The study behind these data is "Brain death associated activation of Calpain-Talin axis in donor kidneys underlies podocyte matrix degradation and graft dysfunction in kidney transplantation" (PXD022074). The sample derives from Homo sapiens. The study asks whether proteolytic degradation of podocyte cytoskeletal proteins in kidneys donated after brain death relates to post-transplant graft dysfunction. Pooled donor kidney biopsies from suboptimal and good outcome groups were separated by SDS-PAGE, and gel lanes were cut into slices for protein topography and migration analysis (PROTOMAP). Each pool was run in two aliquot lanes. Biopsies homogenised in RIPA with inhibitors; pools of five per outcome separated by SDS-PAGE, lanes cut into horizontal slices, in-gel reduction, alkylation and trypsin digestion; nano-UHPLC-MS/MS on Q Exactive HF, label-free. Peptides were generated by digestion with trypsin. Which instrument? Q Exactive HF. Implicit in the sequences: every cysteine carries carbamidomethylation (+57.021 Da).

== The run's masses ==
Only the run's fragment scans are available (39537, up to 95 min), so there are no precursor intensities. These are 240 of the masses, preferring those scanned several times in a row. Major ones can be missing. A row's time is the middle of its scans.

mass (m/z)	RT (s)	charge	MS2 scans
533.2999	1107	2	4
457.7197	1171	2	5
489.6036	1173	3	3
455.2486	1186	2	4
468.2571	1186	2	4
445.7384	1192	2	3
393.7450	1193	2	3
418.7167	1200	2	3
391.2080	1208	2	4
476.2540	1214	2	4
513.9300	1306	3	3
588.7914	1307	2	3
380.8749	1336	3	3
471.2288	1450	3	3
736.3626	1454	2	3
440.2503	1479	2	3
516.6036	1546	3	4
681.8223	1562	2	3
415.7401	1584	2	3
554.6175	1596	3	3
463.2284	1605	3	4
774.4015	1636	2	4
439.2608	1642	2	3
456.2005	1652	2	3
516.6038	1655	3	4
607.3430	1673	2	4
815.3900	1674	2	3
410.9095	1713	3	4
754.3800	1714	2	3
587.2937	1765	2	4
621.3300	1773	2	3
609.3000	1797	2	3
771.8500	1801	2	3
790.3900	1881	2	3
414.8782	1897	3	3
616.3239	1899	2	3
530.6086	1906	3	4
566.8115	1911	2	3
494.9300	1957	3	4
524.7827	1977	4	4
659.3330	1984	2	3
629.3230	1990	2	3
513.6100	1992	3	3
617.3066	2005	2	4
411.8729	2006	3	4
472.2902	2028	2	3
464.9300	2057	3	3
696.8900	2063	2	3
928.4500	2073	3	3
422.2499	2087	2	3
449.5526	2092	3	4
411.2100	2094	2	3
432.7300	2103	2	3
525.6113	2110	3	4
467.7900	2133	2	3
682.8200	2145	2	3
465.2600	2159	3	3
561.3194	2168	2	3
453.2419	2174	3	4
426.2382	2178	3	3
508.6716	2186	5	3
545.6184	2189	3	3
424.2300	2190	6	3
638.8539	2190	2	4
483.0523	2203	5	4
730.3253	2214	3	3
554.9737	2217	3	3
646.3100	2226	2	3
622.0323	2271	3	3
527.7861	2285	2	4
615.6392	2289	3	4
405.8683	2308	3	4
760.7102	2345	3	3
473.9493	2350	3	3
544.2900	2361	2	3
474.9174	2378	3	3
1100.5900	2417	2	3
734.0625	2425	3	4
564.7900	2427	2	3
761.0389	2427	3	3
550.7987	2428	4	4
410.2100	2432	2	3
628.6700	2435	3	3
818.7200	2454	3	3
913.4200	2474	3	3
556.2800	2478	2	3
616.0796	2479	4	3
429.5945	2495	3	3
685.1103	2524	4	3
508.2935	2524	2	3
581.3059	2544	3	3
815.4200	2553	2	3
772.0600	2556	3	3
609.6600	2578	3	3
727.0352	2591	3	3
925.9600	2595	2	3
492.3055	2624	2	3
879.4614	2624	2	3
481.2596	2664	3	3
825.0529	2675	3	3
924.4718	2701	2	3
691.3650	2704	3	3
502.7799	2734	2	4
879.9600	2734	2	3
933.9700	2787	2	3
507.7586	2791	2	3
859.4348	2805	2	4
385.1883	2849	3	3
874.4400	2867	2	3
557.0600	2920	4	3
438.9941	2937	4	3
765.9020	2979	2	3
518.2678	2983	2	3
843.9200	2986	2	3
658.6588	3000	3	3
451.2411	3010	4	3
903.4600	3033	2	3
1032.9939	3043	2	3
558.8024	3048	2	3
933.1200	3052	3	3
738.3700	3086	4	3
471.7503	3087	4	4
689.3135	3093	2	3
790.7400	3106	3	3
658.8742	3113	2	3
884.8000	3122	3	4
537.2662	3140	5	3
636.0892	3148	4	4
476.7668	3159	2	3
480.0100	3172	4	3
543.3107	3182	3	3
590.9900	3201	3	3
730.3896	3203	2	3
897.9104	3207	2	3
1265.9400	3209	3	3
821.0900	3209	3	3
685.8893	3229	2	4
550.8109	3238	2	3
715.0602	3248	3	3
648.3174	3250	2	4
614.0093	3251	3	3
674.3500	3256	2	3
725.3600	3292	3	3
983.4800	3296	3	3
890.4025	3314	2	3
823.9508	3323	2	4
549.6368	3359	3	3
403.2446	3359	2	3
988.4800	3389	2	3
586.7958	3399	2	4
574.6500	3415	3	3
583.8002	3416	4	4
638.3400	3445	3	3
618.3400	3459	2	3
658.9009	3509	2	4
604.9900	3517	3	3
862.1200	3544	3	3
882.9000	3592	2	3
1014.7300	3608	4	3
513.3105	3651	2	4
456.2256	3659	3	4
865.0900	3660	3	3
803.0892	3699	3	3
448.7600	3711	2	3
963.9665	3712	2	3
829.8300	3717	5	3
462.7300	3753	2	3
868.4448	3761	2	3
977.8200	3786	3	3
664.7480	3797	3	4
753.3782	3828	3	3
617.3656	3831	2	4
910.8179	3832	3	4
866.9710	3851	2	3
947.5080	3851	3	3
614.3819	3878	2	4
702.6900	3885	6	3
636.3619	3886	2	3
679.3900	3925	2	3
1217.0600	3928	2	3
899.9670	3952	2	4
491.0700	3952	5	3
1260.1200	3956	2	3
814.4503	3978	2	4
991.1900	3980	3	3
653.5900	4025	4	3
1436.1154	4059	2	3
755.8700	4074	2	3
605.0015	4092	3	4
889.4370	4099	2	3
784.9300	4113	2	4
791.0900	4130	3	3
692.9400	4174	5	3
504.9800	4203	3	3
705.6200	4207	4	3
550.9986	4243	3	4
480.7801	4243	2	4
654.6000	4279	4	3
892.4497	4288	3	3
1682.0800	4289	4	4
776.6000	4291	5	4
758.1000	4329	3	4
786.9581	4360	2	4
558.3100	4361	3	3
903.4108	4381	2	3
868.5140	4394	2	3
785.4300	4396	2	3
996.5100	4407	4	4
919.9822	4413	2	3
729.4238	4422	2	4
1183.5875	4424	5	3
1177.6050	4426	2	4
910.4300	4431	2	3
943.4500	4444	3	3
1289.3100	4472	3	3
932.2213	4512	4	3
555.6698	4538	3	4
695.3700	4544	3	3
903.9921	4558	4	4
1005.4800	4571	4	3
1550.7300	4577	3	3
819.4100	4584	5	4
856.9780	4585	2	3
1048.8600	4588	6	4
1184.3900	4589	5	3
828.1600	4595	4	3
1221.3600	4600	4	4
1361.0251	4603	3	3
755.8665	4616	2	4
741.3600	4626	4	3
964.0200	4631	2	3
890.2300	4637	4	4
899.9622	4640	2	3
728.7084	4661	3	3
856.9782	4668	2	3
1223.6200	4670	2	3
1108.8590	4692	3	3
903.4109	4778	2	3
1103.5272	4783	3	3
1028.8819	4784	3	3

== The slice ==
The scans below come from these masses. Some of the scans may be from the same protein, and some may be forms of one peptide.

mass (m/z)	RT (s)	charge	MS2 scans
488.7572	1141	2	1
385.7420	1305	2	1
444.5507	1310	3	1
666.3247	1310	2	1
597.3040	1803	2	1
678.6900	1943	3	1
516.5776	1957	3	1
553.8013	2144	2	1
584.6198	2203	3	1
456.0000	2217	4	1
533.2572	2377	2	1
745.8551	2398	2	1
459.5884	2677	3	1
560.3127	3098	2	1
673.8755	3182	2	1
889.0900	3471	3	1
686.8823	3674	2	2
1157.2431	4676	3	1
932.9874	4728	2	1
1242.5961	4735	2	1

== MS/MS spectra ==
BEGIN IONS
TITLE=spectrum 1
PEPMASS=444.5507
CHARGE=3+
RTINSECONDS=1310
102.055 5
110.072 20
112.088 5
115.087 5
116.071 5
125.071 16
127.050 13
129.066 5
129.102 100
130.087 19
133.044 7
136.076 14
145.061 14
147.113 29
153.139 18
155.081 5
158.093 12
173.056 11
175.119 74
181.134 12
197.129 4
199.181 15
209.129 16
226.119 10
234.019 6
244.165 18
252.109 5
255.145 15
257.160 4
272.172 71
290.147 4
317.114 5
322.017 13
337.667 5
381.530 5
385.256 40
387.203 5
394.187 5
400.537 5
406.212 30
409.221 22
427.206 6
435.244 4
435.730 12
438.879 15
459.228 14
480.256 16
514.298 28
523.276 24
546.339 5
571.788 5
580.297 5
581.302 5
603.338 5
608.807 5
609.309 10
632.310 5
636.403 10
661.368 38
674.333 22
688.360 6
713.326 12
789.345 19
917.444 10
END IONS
Marked peaks:
mz,ion
175.119,y1 +R
272.172,y2 +P
385.256,y3 +L
514.298,y4 +E
674.333,y5 +C
337.667,y5^2
789.345,y6 +D
917.444,y7 +K
459.228,y7^2
523.276,y8^2 +K
580.297,y9^2 +N
387.203,y9^3
608.807,y10^2 +G
173.056,b2 +DG
158.093,y1-NH3
255.145,y2-NH3
571.788,y9-NH3^2
145.061,a2
438.879,precursor-NH3^3
102.055,E immonium
112.088,R-NH3 immonium
133.044,C(cam) immonium
Leading candidate: DGNKKDCELPR
Conf.: near certain, 99%
From: Complement factor I (CFI, P05156)

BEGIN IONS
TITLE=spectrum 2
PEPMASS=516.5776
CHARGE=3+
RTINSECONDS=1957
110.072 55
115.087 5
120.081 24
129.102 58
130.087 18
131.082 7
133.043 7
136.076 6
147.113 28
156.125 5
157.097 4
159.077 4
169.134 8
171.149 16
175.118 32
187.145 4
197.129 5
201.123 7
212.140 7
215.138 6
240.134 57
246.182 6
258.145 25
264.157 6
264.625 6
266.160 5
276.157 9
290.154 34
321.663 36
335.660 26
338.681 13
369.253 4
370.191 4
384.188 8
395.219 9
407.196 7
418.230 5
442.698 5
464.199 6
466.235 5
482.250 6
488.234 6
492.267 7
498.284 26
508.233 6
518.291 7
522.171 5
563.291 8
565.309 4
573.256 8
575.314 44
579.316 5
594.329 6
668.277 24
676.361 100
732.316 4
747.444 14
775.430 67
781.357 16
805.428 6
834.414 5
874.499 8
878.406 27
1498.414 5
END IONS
Marked peaks:
mz,ion
147.113,y1 +K
276.157,y2 +E
407.196,y3 +M
668.277,y5 +CT
781.357,y6 +L
878.406,y7 +P
488.234,y8^2 +P
266.160,b2 +HK
573.256,b4 +FC
335.660,b5^2 +P
384.188,b6^2 +P
129.102,y1-H2O
130.087,y1-NH3
258.145,y2-H2O
395.219,b3-H2O
522.171,internal CTME
110.072,H immonium
120.081,F immonium
133.043,C(cam) immonium
Leading candidate: HKFCPPLCTMEK
Conf.: near certain, 99%
From: Isobutyryl-CoA dehydrogenase, mitochondrial (ACAD8, Q9UKU7)

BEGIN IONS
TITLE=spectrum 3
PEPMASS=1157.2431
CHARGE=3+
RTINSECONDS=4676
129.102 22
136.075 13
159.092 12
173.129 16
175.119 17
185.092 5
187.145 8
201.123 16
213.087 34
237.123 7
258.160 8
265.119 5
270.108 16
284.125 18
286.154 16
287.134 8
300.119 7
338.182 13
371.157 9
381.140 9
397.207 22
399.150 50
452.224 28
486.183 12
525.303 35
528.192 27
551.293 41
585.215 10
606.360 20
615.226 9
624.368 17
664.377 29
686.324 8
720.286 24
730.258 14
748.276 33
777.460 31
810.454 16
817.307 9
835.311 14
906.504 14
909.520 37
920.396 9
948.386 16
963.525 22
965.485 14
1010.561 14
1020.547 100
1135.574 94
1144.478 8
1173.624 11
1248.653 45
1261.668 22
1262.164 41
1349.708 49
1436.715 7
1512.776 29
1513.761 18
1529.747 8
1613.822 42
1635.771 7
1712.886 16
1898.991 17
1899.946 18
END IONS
Marked peaks:
mz,ion
175.119,y1 +R
338.182,y2 +Y
452.224,y3 +N
551.293,y4 +V
664.377,y5 +I
777.460,y6 +L
906.504,y7 +E
963.525,y8 +G
1020.547,y9 +G
1135.574,y10 +D
1248.653,y11 +L
1349.708,y12 +T
1512.776,y13 +Y
1613.822,y14 +T
1712.886,y15 +V
1261.668,y22^2
201.123,b2 +IS
948.386,b9
173.129,a2
920.396,a9
185.092,internal SP
213.087,internal PD
237.123,internal TY-CO
258.160,internal VW-CO
265.119,internal TY
270.108,internal PDG
284.125,internal PGE
286.154,internal VW
300.119,internal SPD
397.207,internal PGEL
399.150,internal PDGE
525.303,internal PGELK
528.192,internal PDGEE
585.215,internal PDGEEG
624.368,internal PGELKV
136.075,Y immonium
159.092,W immonium
1262.164,y22^2 iso1
Leading candidate: ISPDGEEGYPGELKVWVTYTLDGGELIVNYR
Conf.: near certain, 99%
From: Galactose mutarotase (GALM, Q96C23)

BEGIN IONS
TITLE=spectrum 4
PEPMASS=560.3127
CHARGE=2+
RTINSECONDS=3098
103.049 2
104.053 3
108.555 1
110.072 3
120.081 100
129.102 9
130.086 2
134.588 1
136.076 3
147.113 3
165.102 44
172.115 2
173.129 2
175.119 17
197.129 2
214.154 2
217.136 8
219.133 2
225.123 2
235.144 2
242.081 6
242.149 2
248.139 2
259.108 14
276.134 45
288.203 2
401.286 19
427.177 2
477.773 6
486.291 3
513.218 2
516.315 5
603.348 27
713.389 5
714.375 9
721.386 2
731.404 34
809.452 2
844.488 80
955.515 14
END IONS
Marked peaks:
mz,ion
175.119,y1 +R
288.203,y2 +L
401.286,y3 +L
516.315,y4 +D
603.348,y5 +S
731.404,y6 +Q
844.488,y7 +L
276.134,b2 +FQ
713.389,y6-H2O
714.375,y6-NH3
955.515,y8-NH3
477.773,y8-H2O^2
259.108,b2-NH3
248.139,a2
214.154,internal QL-CO
242.149,internal QL
120.081,F immonium
Leading candidate: FQLQSDLLR
Conf.: near certain, 99%
From: Galactose mutarotase (GALM, Q96C23)

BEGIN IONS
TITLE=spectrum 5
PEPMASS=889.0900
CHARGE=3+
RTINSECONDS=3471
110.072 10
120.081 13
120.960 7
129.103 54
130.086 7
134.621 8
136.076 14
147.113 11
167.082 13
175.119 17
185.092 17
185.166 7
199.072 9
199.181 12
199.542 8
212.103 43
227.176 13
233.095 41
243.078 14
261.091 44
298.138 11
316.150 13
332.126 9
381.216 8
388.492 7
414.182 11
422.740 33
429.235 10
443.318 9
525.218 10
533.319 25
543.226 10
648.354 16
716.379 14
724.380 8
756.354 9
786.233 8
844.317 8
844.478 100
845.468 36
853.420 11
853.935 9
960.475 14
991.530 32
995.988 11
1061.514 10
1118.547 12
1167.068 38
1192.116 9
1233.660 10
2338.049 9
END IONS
Marked peaks:
mz,ion
147.113,y1 +K
533.319,y4 +VMR
648.354,y5 +D
844.478,y7 +PV
422.740,y7^2
991.530,y8 +F
1233.660,y10 +EL
960.475,y15^2
995.988,y16^2 +A
1061.514,y17^2 +M
1118.547,y18^2 +N
1167.068,y19^2 +P
261.091,b2 +EM
332.126,b3 +A
543.226,b5 +PN
129.103,y1-H2O
130.086,y1-NH3
243.078,b2-H2O
525.218,b5-H2O
233.095,a2
212.103,internal PN
120.081,F immonium
Leading candidate: EMAPNMAEWDQKELFPVDVMRK selected as M+1
Conf.: near certain, 99%
From: Isobutyryl-CoA dehydrogenase, mitochondrial (ACAD8, Q9UKU7)

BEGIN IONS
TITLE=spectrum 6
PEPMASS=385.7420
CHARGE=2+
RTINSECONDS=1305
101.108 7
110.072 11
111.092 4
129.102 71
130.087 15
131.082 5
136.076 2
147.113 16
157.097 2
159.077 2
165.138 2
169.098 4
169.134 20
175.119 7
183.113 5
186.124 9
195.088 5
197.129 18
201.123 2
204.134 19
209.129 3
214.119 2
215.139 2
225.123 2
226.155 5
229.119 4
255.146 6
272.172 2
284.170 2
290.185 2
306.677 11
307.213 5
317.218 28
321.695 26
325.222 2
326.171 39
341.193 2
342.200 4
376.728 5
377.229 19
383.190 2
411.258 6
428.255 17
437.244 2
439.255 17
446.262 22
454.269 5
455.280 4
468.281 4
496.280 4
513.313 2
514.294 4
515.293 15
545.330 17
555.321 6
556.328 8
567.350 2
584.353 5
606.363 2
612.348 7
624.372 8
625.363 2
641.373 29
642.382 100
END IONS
Marked peaks:
mz,ion
147.113,y1 +K
204.134,y2 +G
317.218,y3 +L
446.262,y4 +E
545.330,y5 +V
642.382,y6 +P
321.695,y6^2
226.155,b2 +KP
325.222,b3 +V
454.269,b4 +E
567.350,b5 +L
624.372,b6 +G
129.102,y1-H2O
130.087,y1-NH3
186.124,y2-H2O
428.255,y4-H2O
209.129,b2-NH3
307.213,b3-H2O
437.244,b4-NH3
606.363,b6-H2O
101.108,a1
377.229,precursor-NH3^2
169.134,internal PV-CO
197.129,internal PV
201.123,internal VE-CO
229.119,internal VE
326.171,internal PVE
342.200,internal VEL
439.255,internal PVEL
496.280,internal PVELG
Leading candidate: KPVELGK
Conf.: near certain, 99%
From: Galactose mutarotase (GALM, Q96C23)

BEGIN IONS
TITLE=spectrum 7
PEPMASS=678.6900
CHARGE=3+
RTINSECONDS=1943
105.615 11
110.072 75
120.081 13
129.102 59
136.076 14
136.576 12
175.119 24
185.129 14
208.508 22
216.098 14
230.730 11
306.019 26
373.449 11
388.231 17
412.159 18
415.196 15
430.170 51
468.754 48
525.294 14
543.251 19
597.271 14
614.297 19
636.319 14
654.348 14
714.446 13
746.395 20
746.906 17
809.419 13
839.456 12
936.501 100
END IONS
Marked peaks:
mz,ion
175.119,y1 +R
388.231,y4 +GGV
525.294,y5 +H
839.456,y8 +NSL
936.501,y9 +P
468.754,y9^2
654.348,y12^2 +NKE
746.395,y14^2 +AI
430.170,b3 +EYH
543.251,b4 +L
614.297,b5 +A
412.159,b3-H2O
185.129,internal LA
110.072,H immonium
136.076,Y immonium
Leading candidate: EYHLAINKEPNSLHGGVR
Conf.: near certain, 99%
From: Galactose mutarotase (GALM, Q96C23)

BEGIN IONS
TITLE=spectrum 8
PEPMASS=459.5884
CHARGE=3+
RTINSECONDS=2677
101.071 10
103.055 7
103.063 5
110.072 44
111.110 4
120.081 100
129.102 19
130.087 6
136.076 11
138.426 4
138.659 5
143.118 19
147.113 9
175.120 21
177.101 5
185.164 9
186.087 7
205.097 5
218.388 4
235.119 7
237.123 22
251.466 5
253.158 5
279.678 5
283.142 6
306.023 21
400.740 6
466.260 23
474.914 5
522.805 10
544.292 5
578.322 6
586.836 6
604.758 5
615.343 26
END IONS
Marked peaks:
mz,ion
175.120,y1 +R
279.678,y4^2 +NLR
400.740,y6^2 +IE
466.260,y7^2 +M
522.805,y8^2 +I
586.836,y9^2 +Q
615.343,y10^2 +G
205.097,b2 +FG
578.322,y9-NH3^2
177.101,a2
186.087,internal GQ
101.071,Q immonium
120.081,F immonium
Leading candidate: FGQIMIENLRR
Conf.: near certain, 99%
From: Leucine carboxyl methyltransferase 1 (LCMT1, Q9UIC8)

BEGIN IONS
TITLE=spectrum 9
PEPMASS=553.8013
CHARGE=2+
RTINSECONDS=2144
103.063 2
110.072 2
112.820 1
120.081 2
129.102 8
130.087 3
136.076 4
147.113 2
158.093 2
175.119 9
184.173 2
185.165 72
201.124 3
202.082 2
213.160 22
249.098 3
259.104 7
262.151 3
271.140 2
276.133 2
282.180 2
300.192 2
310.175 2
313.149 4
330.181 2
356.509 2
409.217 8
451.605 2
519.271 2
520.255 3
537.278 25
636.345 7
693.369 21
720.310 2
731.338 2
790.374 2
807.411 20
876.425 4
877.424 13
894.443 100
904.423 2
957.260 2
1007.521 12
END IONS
Marked peaks:
mz,ion
175.119,y1 +R
262.151,y2 +S
409.217,y3 +F
537.278,y4 +Q
636.345,y5 +V
693.369,y6 +G
807.411,y7 +N
894.443,y8 +S
1007.521,y9 +L
213.160,b2 +VL
300.192,b3 +S
158.093,y1-NH3
519.271,y4-H2O
520.255,y4-NH3
876.425,y8-H2O
877.424,y8-NH3
282.180,b3-H2O
185.165,a2
201.124,internal LS
202.082,internal SN
259.104,internal SNG
271.140,internal NGV
276.133,internal QF
120.081,F immonium
Leading candidate: VLSNGVQFSR
Conf.: near certain, 99%
From: Galactose mutarotase (GALM, Q96C23)

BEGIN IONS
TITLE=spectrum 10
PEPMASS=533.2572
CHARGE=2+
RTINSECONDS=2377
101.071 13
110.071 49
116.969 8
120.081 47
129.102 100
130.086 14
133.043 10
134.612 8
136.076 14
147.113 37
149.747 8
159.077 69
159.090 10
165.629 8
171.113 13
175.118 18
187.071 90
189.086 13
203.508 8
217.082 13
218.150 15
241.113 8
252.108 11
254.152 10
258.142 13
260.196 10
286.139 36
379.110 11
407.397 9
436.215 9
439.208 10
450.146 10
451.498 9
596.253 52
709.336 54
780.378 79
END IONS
Marked peaks:
mz,ion
147.113,y1 +K
218.150,y2 +A
596.253,y5 +CSM
709.336,y6 +L
780.378,y7 +A
187.071,b2 +DA
286.139,b3 +V
129.102,y1-H2O
130.086,y1-NH3
159.077,a2
258.142,a3
171.113,internal AV
379.110,internal CSM
450.146,internal CSMA
133.043,C(cam) immonium
Leading candidate: DAVALCSMAK
Conf.: near certain, 99%
From: Isobutyryl-CoA dehydrogenase, mitochondrial (ACAD8, Q9UKU7)

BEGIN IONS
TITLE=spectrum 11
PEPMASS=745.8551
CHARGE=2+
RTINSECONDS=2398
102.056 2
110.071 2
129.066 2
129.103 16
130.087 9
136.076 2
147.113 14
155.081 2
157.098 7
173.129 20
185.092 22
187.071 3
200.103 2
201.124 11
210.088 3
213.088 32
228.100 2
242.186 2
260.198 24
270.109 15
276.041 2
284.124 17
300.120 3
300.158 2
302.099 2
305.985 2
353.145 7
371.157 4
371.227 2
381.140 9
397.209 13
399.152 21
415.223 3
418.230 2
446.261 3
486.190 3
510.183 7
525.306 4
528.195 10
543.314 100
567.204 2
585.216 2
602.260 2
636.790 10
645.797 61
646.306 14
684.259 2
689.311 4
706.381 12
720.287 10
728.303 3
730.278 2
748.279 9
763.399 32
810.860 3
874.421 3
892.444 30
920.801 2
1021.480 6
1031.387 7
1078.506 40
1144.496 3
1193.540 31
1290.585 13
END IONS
Marked peaks:
mz,ion
147.113,y1 +K
260.198,y2 +L
446.261,y4 +GE
543.314,y5 +P
706.381,y6 +Y
763.399,y7 +G
892.444,y8 +E
1021.480,y9 +E
1078.506,y10 +G
1193.540,y11 +D
1290.585,y12 +P
645.797,y12^2
689.311,y13^2 +S
201.124,b2 +IS
728.303,b7
129.103,y1-H2O
130.087,y1-NH3
242.186,y2-H2O
371.227,y3-H2O
525.306,y5-H2O
874.421,y8-H2O
636.790,y12-H2O^2
173.129,a2
155.081,internal PG
157.098,internal SP-CO
185.092,internal SP
187.071,internal GE
213.088,internal PD
270.109,internal PDG
284.124,internal PGE
300.120,internal SPD
300.158,internal GEL
302.099,internal DGE
397.209,internal PGEL
399.152,internal PDGE
528.195,internal PDGEE
585.216,internal PDGEEG
102.056,E immonium
136.076,Y immonium
Leading candidate: ISPDGEEGYPGELK
Conf.: near certain, 99%
From: Galactose mutarotase (GALM, Q96C23)

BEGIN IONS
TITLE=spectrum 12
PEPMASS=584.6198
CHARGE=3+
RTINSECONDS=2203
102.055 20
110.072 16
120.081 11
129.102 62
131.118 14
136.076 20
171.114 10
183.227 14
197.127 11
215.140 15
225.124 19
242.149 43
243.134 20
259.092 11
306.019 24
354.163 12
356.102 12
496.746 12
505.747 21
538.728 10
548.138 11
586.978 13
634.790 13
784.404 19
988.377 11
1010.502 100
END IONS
Marked peaks:
mz,ion
505.747,y8^2
634.790,y10^2 +EE
242.149,b2 +IQ
243.134,y2-H2O
496.746,y8-H2O^2
225.124,b2-NH3
354.163,b3-NH3
259.092,internal EE
102.055,E immonium
110.072,H immonium
Leading candidate: IQELEEPEERHTEL
Conf.: very likely, 90%
From: Cocaine esterase (CES2, O00748)

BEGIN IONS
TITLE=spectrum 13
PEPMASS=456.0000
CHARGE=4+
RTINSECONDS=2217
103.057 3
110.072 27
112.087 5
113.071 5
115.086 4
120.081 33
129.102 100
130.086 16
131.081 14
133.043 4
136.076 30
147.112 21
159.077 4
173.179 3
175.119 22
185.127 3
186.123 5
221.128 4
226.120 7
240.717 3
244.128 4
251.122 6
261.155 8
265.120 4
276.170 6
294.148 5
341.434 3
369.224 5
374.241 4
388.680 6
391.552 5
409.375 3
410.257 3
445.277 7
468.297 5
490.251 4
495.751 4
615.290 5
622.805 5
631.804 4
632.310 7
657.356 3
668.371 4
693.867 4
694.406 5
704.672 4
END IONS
Marked peaks:
mz,ion
147.112,y1 +K
261.155,y2 +N
131.081,y2^2
374.241,y3 +I
445.277,y4 +A
391.552,y10^3
693.867,y12^2 +VD
159.077,b2 +GT
631.804,b11^2
129.102,y1-H2O
130.086,y1-NH3
244.128,y2-NH3
622.805,b11-H2O^2
185.127,internal LA
186.123,internal GK
276.170,internal FK
110.072,H immonium
120.081,F immonium
136.076,Y immonium
632.310,b11^2 iso1
Leading candidate: GTFKVDGKEYHLAINK selected as M+1
Conf.: near certain, 99%
From: Galactose mutarotase (GALM, Q96C23)

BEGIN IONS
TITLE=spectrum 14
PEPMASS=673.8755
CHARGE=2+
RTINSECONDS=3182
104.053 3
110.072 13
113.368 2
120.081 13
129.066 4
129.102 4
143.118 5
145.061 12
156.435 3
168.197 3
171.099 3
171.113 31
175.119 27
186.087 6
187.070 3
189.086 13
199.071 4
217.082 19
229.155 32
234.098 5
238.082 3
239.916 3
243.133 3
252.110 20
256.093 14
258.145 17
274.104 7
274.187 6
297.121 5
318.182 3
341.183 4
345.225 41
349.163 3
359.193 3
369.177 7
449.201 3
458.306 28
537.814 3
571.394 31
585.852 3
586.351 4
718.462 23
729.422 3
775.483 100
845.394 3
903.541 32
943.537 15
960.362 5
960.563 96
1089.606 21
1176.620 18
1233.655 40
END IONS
Marked peaks:
mz,ion
175.119,y1 +R
274.187,y2 +V
345.225,y3 +A
458.306,y4 +I
571.394,y5 +L
718.462,y6 +F
775.483,y7 +G
903.541,y8 +Q
960.563,y9 +G
1089.606,y10 +E
1233.655,y12 +GS
171.113,b2 +IG
258.145,b3 +S
943.537,y9-NH3
369.177,b4-H2O
143.118,a2
145.061,internal GS
186.087,internal GQ
187.070,internal EG
189.086,internal SE-CO
199.071,internal SE-H2O
217.082,internal SE
256.093,internal GSE-H2O
274.104,internal GSE
318.182,internal GFL
120.081,F immonium
Leading candidate: IGSEGQGFLIAVR
Conf.: near certain, 99%
From: Isobutyryl-CoA dehydrogenase, mitochondrial (ACAD8, Q9UKU7)

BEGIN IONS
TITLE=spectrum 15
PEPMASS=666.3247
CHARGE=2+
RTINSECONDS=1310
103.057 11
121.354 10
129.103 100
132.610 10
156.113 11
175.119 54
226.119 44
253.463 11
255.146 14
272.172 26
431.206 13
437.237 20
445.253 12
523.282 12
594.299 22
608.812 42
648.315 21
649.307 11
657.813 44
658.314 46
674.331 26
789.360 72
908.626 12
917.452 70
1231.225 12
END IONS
Same neutral mass as scan 1, in a different charge state and at about the same time. The peaks in common include that scan's y1, y2, y5, y6, y7, y8^2 and y10^2.
Marked peaks:
mz,ion
175.119,y1 +R
272.172,y2 +P
674.331,y5 +CEL
789.360,y6 +D
917.452,y7 +K
523.282,y8^2 +K
608.812,y10^2 +GN
658.314,b6
255.146,y2-NH3
657.813,precursor-NH3^2
Leading candidate: DGNKKDCELPR
Conf.: near certain, 99%
From: Complement factor I (CFI, P05156)

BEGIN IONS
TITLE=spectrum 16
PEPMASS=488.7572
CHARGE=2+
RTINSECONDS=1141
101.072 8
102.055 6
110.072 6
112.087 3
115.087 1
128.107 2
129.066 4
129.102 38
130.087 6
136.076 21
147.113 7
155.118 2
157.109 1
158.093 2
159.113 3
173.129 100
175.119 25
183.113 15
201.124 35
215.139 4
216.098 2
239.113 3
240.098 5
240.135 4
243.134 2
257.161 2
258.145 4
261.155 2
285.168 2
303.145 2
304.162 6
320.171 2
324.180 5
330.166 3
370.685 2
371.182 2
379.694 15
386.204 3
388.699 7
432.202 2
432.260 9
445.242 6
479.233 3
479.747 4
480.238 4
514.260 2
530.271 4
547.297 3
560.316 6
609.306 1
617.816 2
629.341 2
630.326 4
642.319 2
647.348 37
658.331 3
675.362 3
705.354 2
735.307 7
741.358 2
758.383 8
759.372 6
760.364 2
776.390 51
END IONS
Marked peaks:
mz,ion
175.119,y1 +R
304.162,y2 +E
432.260,y3 +K
560.316,y4 +Q
647.348,y5 +S
324.180,y5^2
776.390,y6 +E
388.699,y6^2
445.242,y7^2 +L
201.124,b2 +SL
330.166,b3 +E
157.109,y1-H2O
158.093,y1-NH3
629.341,y5-H2O
630.326,y5-NH3
758.383,y6-H2O
379.694,y6-H2O^2
183.113,b2-H2O
173.129,a2
479.747,precursor-H2O^2
215.139,internal LE-CO
216.098,internal SQ
240.135,internal KE-H2O
243.134,internal LE
257.161,internal QK
258.145,internal KE
386.204,internal QKE
101.072,Q immonium
102.055,E immonium
112.087,R-NH3 immonium
Leading candidate: SLESQKER
Conf.: near certain, 99%
From: Leucine carboxyl methyltransferase 1 (LCMT1, Q9UIC8)

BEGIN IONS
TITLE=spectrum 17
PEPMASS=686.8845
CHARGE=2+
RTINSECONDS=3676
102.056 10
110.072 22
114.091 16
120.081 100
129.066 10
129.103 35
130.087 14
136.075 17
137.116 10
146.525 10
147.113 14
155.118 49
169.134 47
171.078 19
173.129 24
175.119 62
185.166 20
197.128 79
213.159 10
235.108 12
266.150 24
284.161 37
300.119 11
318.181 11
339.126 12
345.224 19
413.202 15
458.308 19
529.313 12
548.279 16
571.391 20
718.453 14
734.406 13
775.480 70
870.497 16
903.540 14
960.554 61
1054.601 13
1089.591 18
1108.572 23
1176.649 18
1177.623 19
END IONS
Against scan 14, this peptide measures about 26.02 Da heavier. Recurring here: that scan's y3, y4, y5, y6, y7, y8, y9 and y10. Shifted by that mass: scan 14's b2 to 197.128, b3 to 284.161.
Marked peaks:
mz,ion
175.119,y1 +R
345.224,y3 +AV
458.308,y4 +I
571.391,y5 +L
718.453,y6 +F
775.480,y7 +G
903.540,y8 +Q
960.554,y9 +G
1089.591,y10 +E
1176.649,y11 +S
197.128,b2 +(+26.02)-IG
284.161,b3 +S
413.202,b4 +E
266.150,b3-H2O
169.134,a2
318.181,internal GFL
102.056,E immonium
120.081,F immonium
Leading candidate: (+26.02)-IGSEGQGFLIAVR
Conf.: very likely, 85%
Lower-ranked matches: something unlisted (long shot, 15%)
From: Isobutyryl-CoA dehydrogenase, mitochondrial (ACAD8, Q9UKU7)

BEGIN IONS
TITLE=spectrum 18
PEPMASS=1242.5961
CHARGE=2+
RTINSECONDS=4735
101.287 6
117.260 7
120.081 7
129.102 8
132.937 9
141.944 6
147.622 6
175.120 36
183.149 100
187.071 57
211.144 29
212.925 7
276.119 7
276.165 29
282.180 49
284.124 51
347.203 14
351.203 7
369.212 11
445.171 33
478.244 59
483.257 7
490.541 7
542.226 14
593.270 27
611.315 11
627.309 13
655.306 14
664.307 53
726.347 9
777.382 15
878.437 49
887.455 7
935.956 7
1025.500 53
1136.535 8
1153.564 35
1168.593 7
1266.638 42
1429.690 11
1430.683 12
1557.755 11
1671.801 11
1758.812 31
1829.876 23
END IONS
Marked peaks:
mz,ion
175.120,y1 +R
276.165,y2 +T
347.203,y3 +A
478.244,y4 +M
593.270,y5 +D
664.307,y6 +A
777.382,y7 +L
878.437,y8 +T
1025.500,y9 +F
1153.564,y10 +Q
1266.638,y11 +L
1429.690,y12 +Y
1557.755,y13 +Q
1671.801,y14 +N
1829.876,y16 +AS
445.171,b4
542.226,b5 +P
655.306,b6 +L
726.347,b7 +A
1136.535,y10-NH3
627.309,a6
183.149,internal PL-CO
187.071,internal GE
211.144,internal PL
282.180,internal PLA
284.124,internal GEP
369.212,internal PLAS
483.257,internal PLASN
611.315,internal PLASNQ
120.081,F immonium
1430.683,y12 iso1
Leading candidate: (-17.03)-QFGEPLASNQYLQFTLADMATR
Conf.: near certain, 99%
From: Isobutyryl-CoA dehydrogenase, mitochondrial (ACAD8, Q9UKU7)

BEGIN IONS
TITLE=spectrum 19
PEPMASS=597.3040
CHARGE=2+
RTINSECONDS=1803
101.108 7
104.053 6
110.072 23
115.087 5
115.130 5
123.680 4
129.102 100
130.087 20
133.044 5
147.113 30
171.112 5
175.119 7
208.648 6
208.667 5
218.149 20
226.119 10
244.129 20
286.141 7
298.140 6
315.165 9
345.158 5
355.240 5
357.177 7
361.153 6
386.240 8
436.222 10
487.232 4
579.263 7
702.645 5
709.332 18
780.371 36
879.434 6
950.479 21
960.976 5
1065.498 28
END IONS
Against scan 10, the neutral mass is about 128.09 Da heavier. Recurring here: that scan's y1, y2, y6 and y7. Moved by the same mass: scan 10's b2 to 315.165 (b3 here).
Marked peaks:
mz,ion
147.113,y1 +K
218.149,y2 +A
436.222,y4 +SM
709.332,y6 +LC
780.371,y7 +A
879.434,y8 +V
950.479,y9 +A
1065.498,y10 +D
244.129,b2 +KD
315.165,b3 +A
129.102,y1-H2O
130.087,y1-NH3
226.119,b2-H2O
298.140,b3-NH3
101.108,a1
171.112,internal AV
345.158,internal ALC
357.177,internal DAVA
361.153,internal LCS
104.053,M immonium
133.044,C(cam) immonium
Leading candidate: KDAVALCSMAK
Conf.: near certain, 99%
From: Isobutyryl-CoA dehydrogenase, mitochondrial (ACAD8, Q9UKU7)

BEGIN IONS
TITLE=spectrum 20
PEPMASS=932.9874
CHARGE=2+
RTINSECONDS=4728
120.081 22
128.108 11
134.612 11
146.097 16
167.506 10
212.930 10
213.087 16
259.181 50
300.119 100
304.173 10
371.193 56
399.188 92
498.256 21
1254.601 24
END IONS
Marked peaks:
mz,ion
300.119,b3 +(+26.02)-ASD
399.188,b4 +V
498.256,b5 +V
371.193,a4
120.081,F immonium
Leading candidate: (+26.02)-ASDVVLGFAELEGYLQK
Conf.: toss-up, 40%
Lower-ranked matches: something unlisted (toss-up, 60%)
From: Galactose mutarotase (GALM, Q96C23), if the peptide is right

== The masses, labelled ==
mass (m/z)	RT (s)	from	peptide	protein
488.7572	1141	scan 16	SLESQKER	LCMT1
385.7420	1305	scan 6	KPVELGK	GALM
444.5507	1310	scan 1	DGNKKDCELPR	CFI
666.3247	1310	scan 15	DGNKKDCELPR	CFI
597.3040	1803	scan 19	KDAVALCSMAK	ACAD8
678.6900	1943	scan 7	EYHLAINKEPNSLHGGVR	GALM
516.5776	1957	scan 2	HKFCPPLCTMEK	ACAD8
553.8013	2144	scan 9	VLSNGVQFSR	GALM
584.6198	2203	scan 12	IQELEEPEERHTEL	CES2
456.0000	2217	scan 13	GTFKVDGKEYHLAINK selected as M+1	GALM
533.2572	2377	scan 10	DAVALCSMAK	ACAD8
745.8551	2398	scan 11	ISPDGEEGYPGELK	GALM
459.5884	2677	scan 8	FGQIMIENLRR	LCMT1
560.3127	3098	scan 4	FQLQSDLLR	GALM
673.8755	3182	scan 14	IGSEGQGFLIAVR	ACAD8
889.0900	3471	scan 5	EMAPNMAEWDQKELFPVDVMRK selected as M+1	ACAD8
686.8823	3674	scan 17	(+26.02)-IGSEGQGFLIAVR	ACAD8
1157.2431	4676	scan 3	ISPDGEEGYPGELKVWVTYTLDGGELIVNYR	GALM
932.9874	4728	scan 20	(+26.02)-ASDVVLGFAELEGYLQK (only a guess)	GALM, if the peptide is right
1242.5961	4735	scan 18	(-17.03)-QFGEPLASNQYLQFTLADMATR	ACAD8

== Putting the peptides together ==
- Scans 2, 5, 10, 14, 17, 18 and 19: 6 peptides of Isobutyryl-CoA dehydrogenase, mitochondrial (ACAD8, Q9UKU7). These scans cover residues 59-80, 143-154, 259-271, 304-325 and 345-355 of its 415 residues.
- Scans 3, 4, 6, 7, 9, 11 and 13: 7 peptides of Galactose mutarotase (GALM, Q96C23). These scans cover residues 22-30, 86-111, 122-162 and 226-232 of its 342 residues. Scan 20 may belong here too.
- Scans 8 and 16: 2 peptides of Leucine carboxyl methyltransferase 1 (LCMT1, Q9UIC8). These scans cover residues 237-247 and 260-267 of its 334 residues.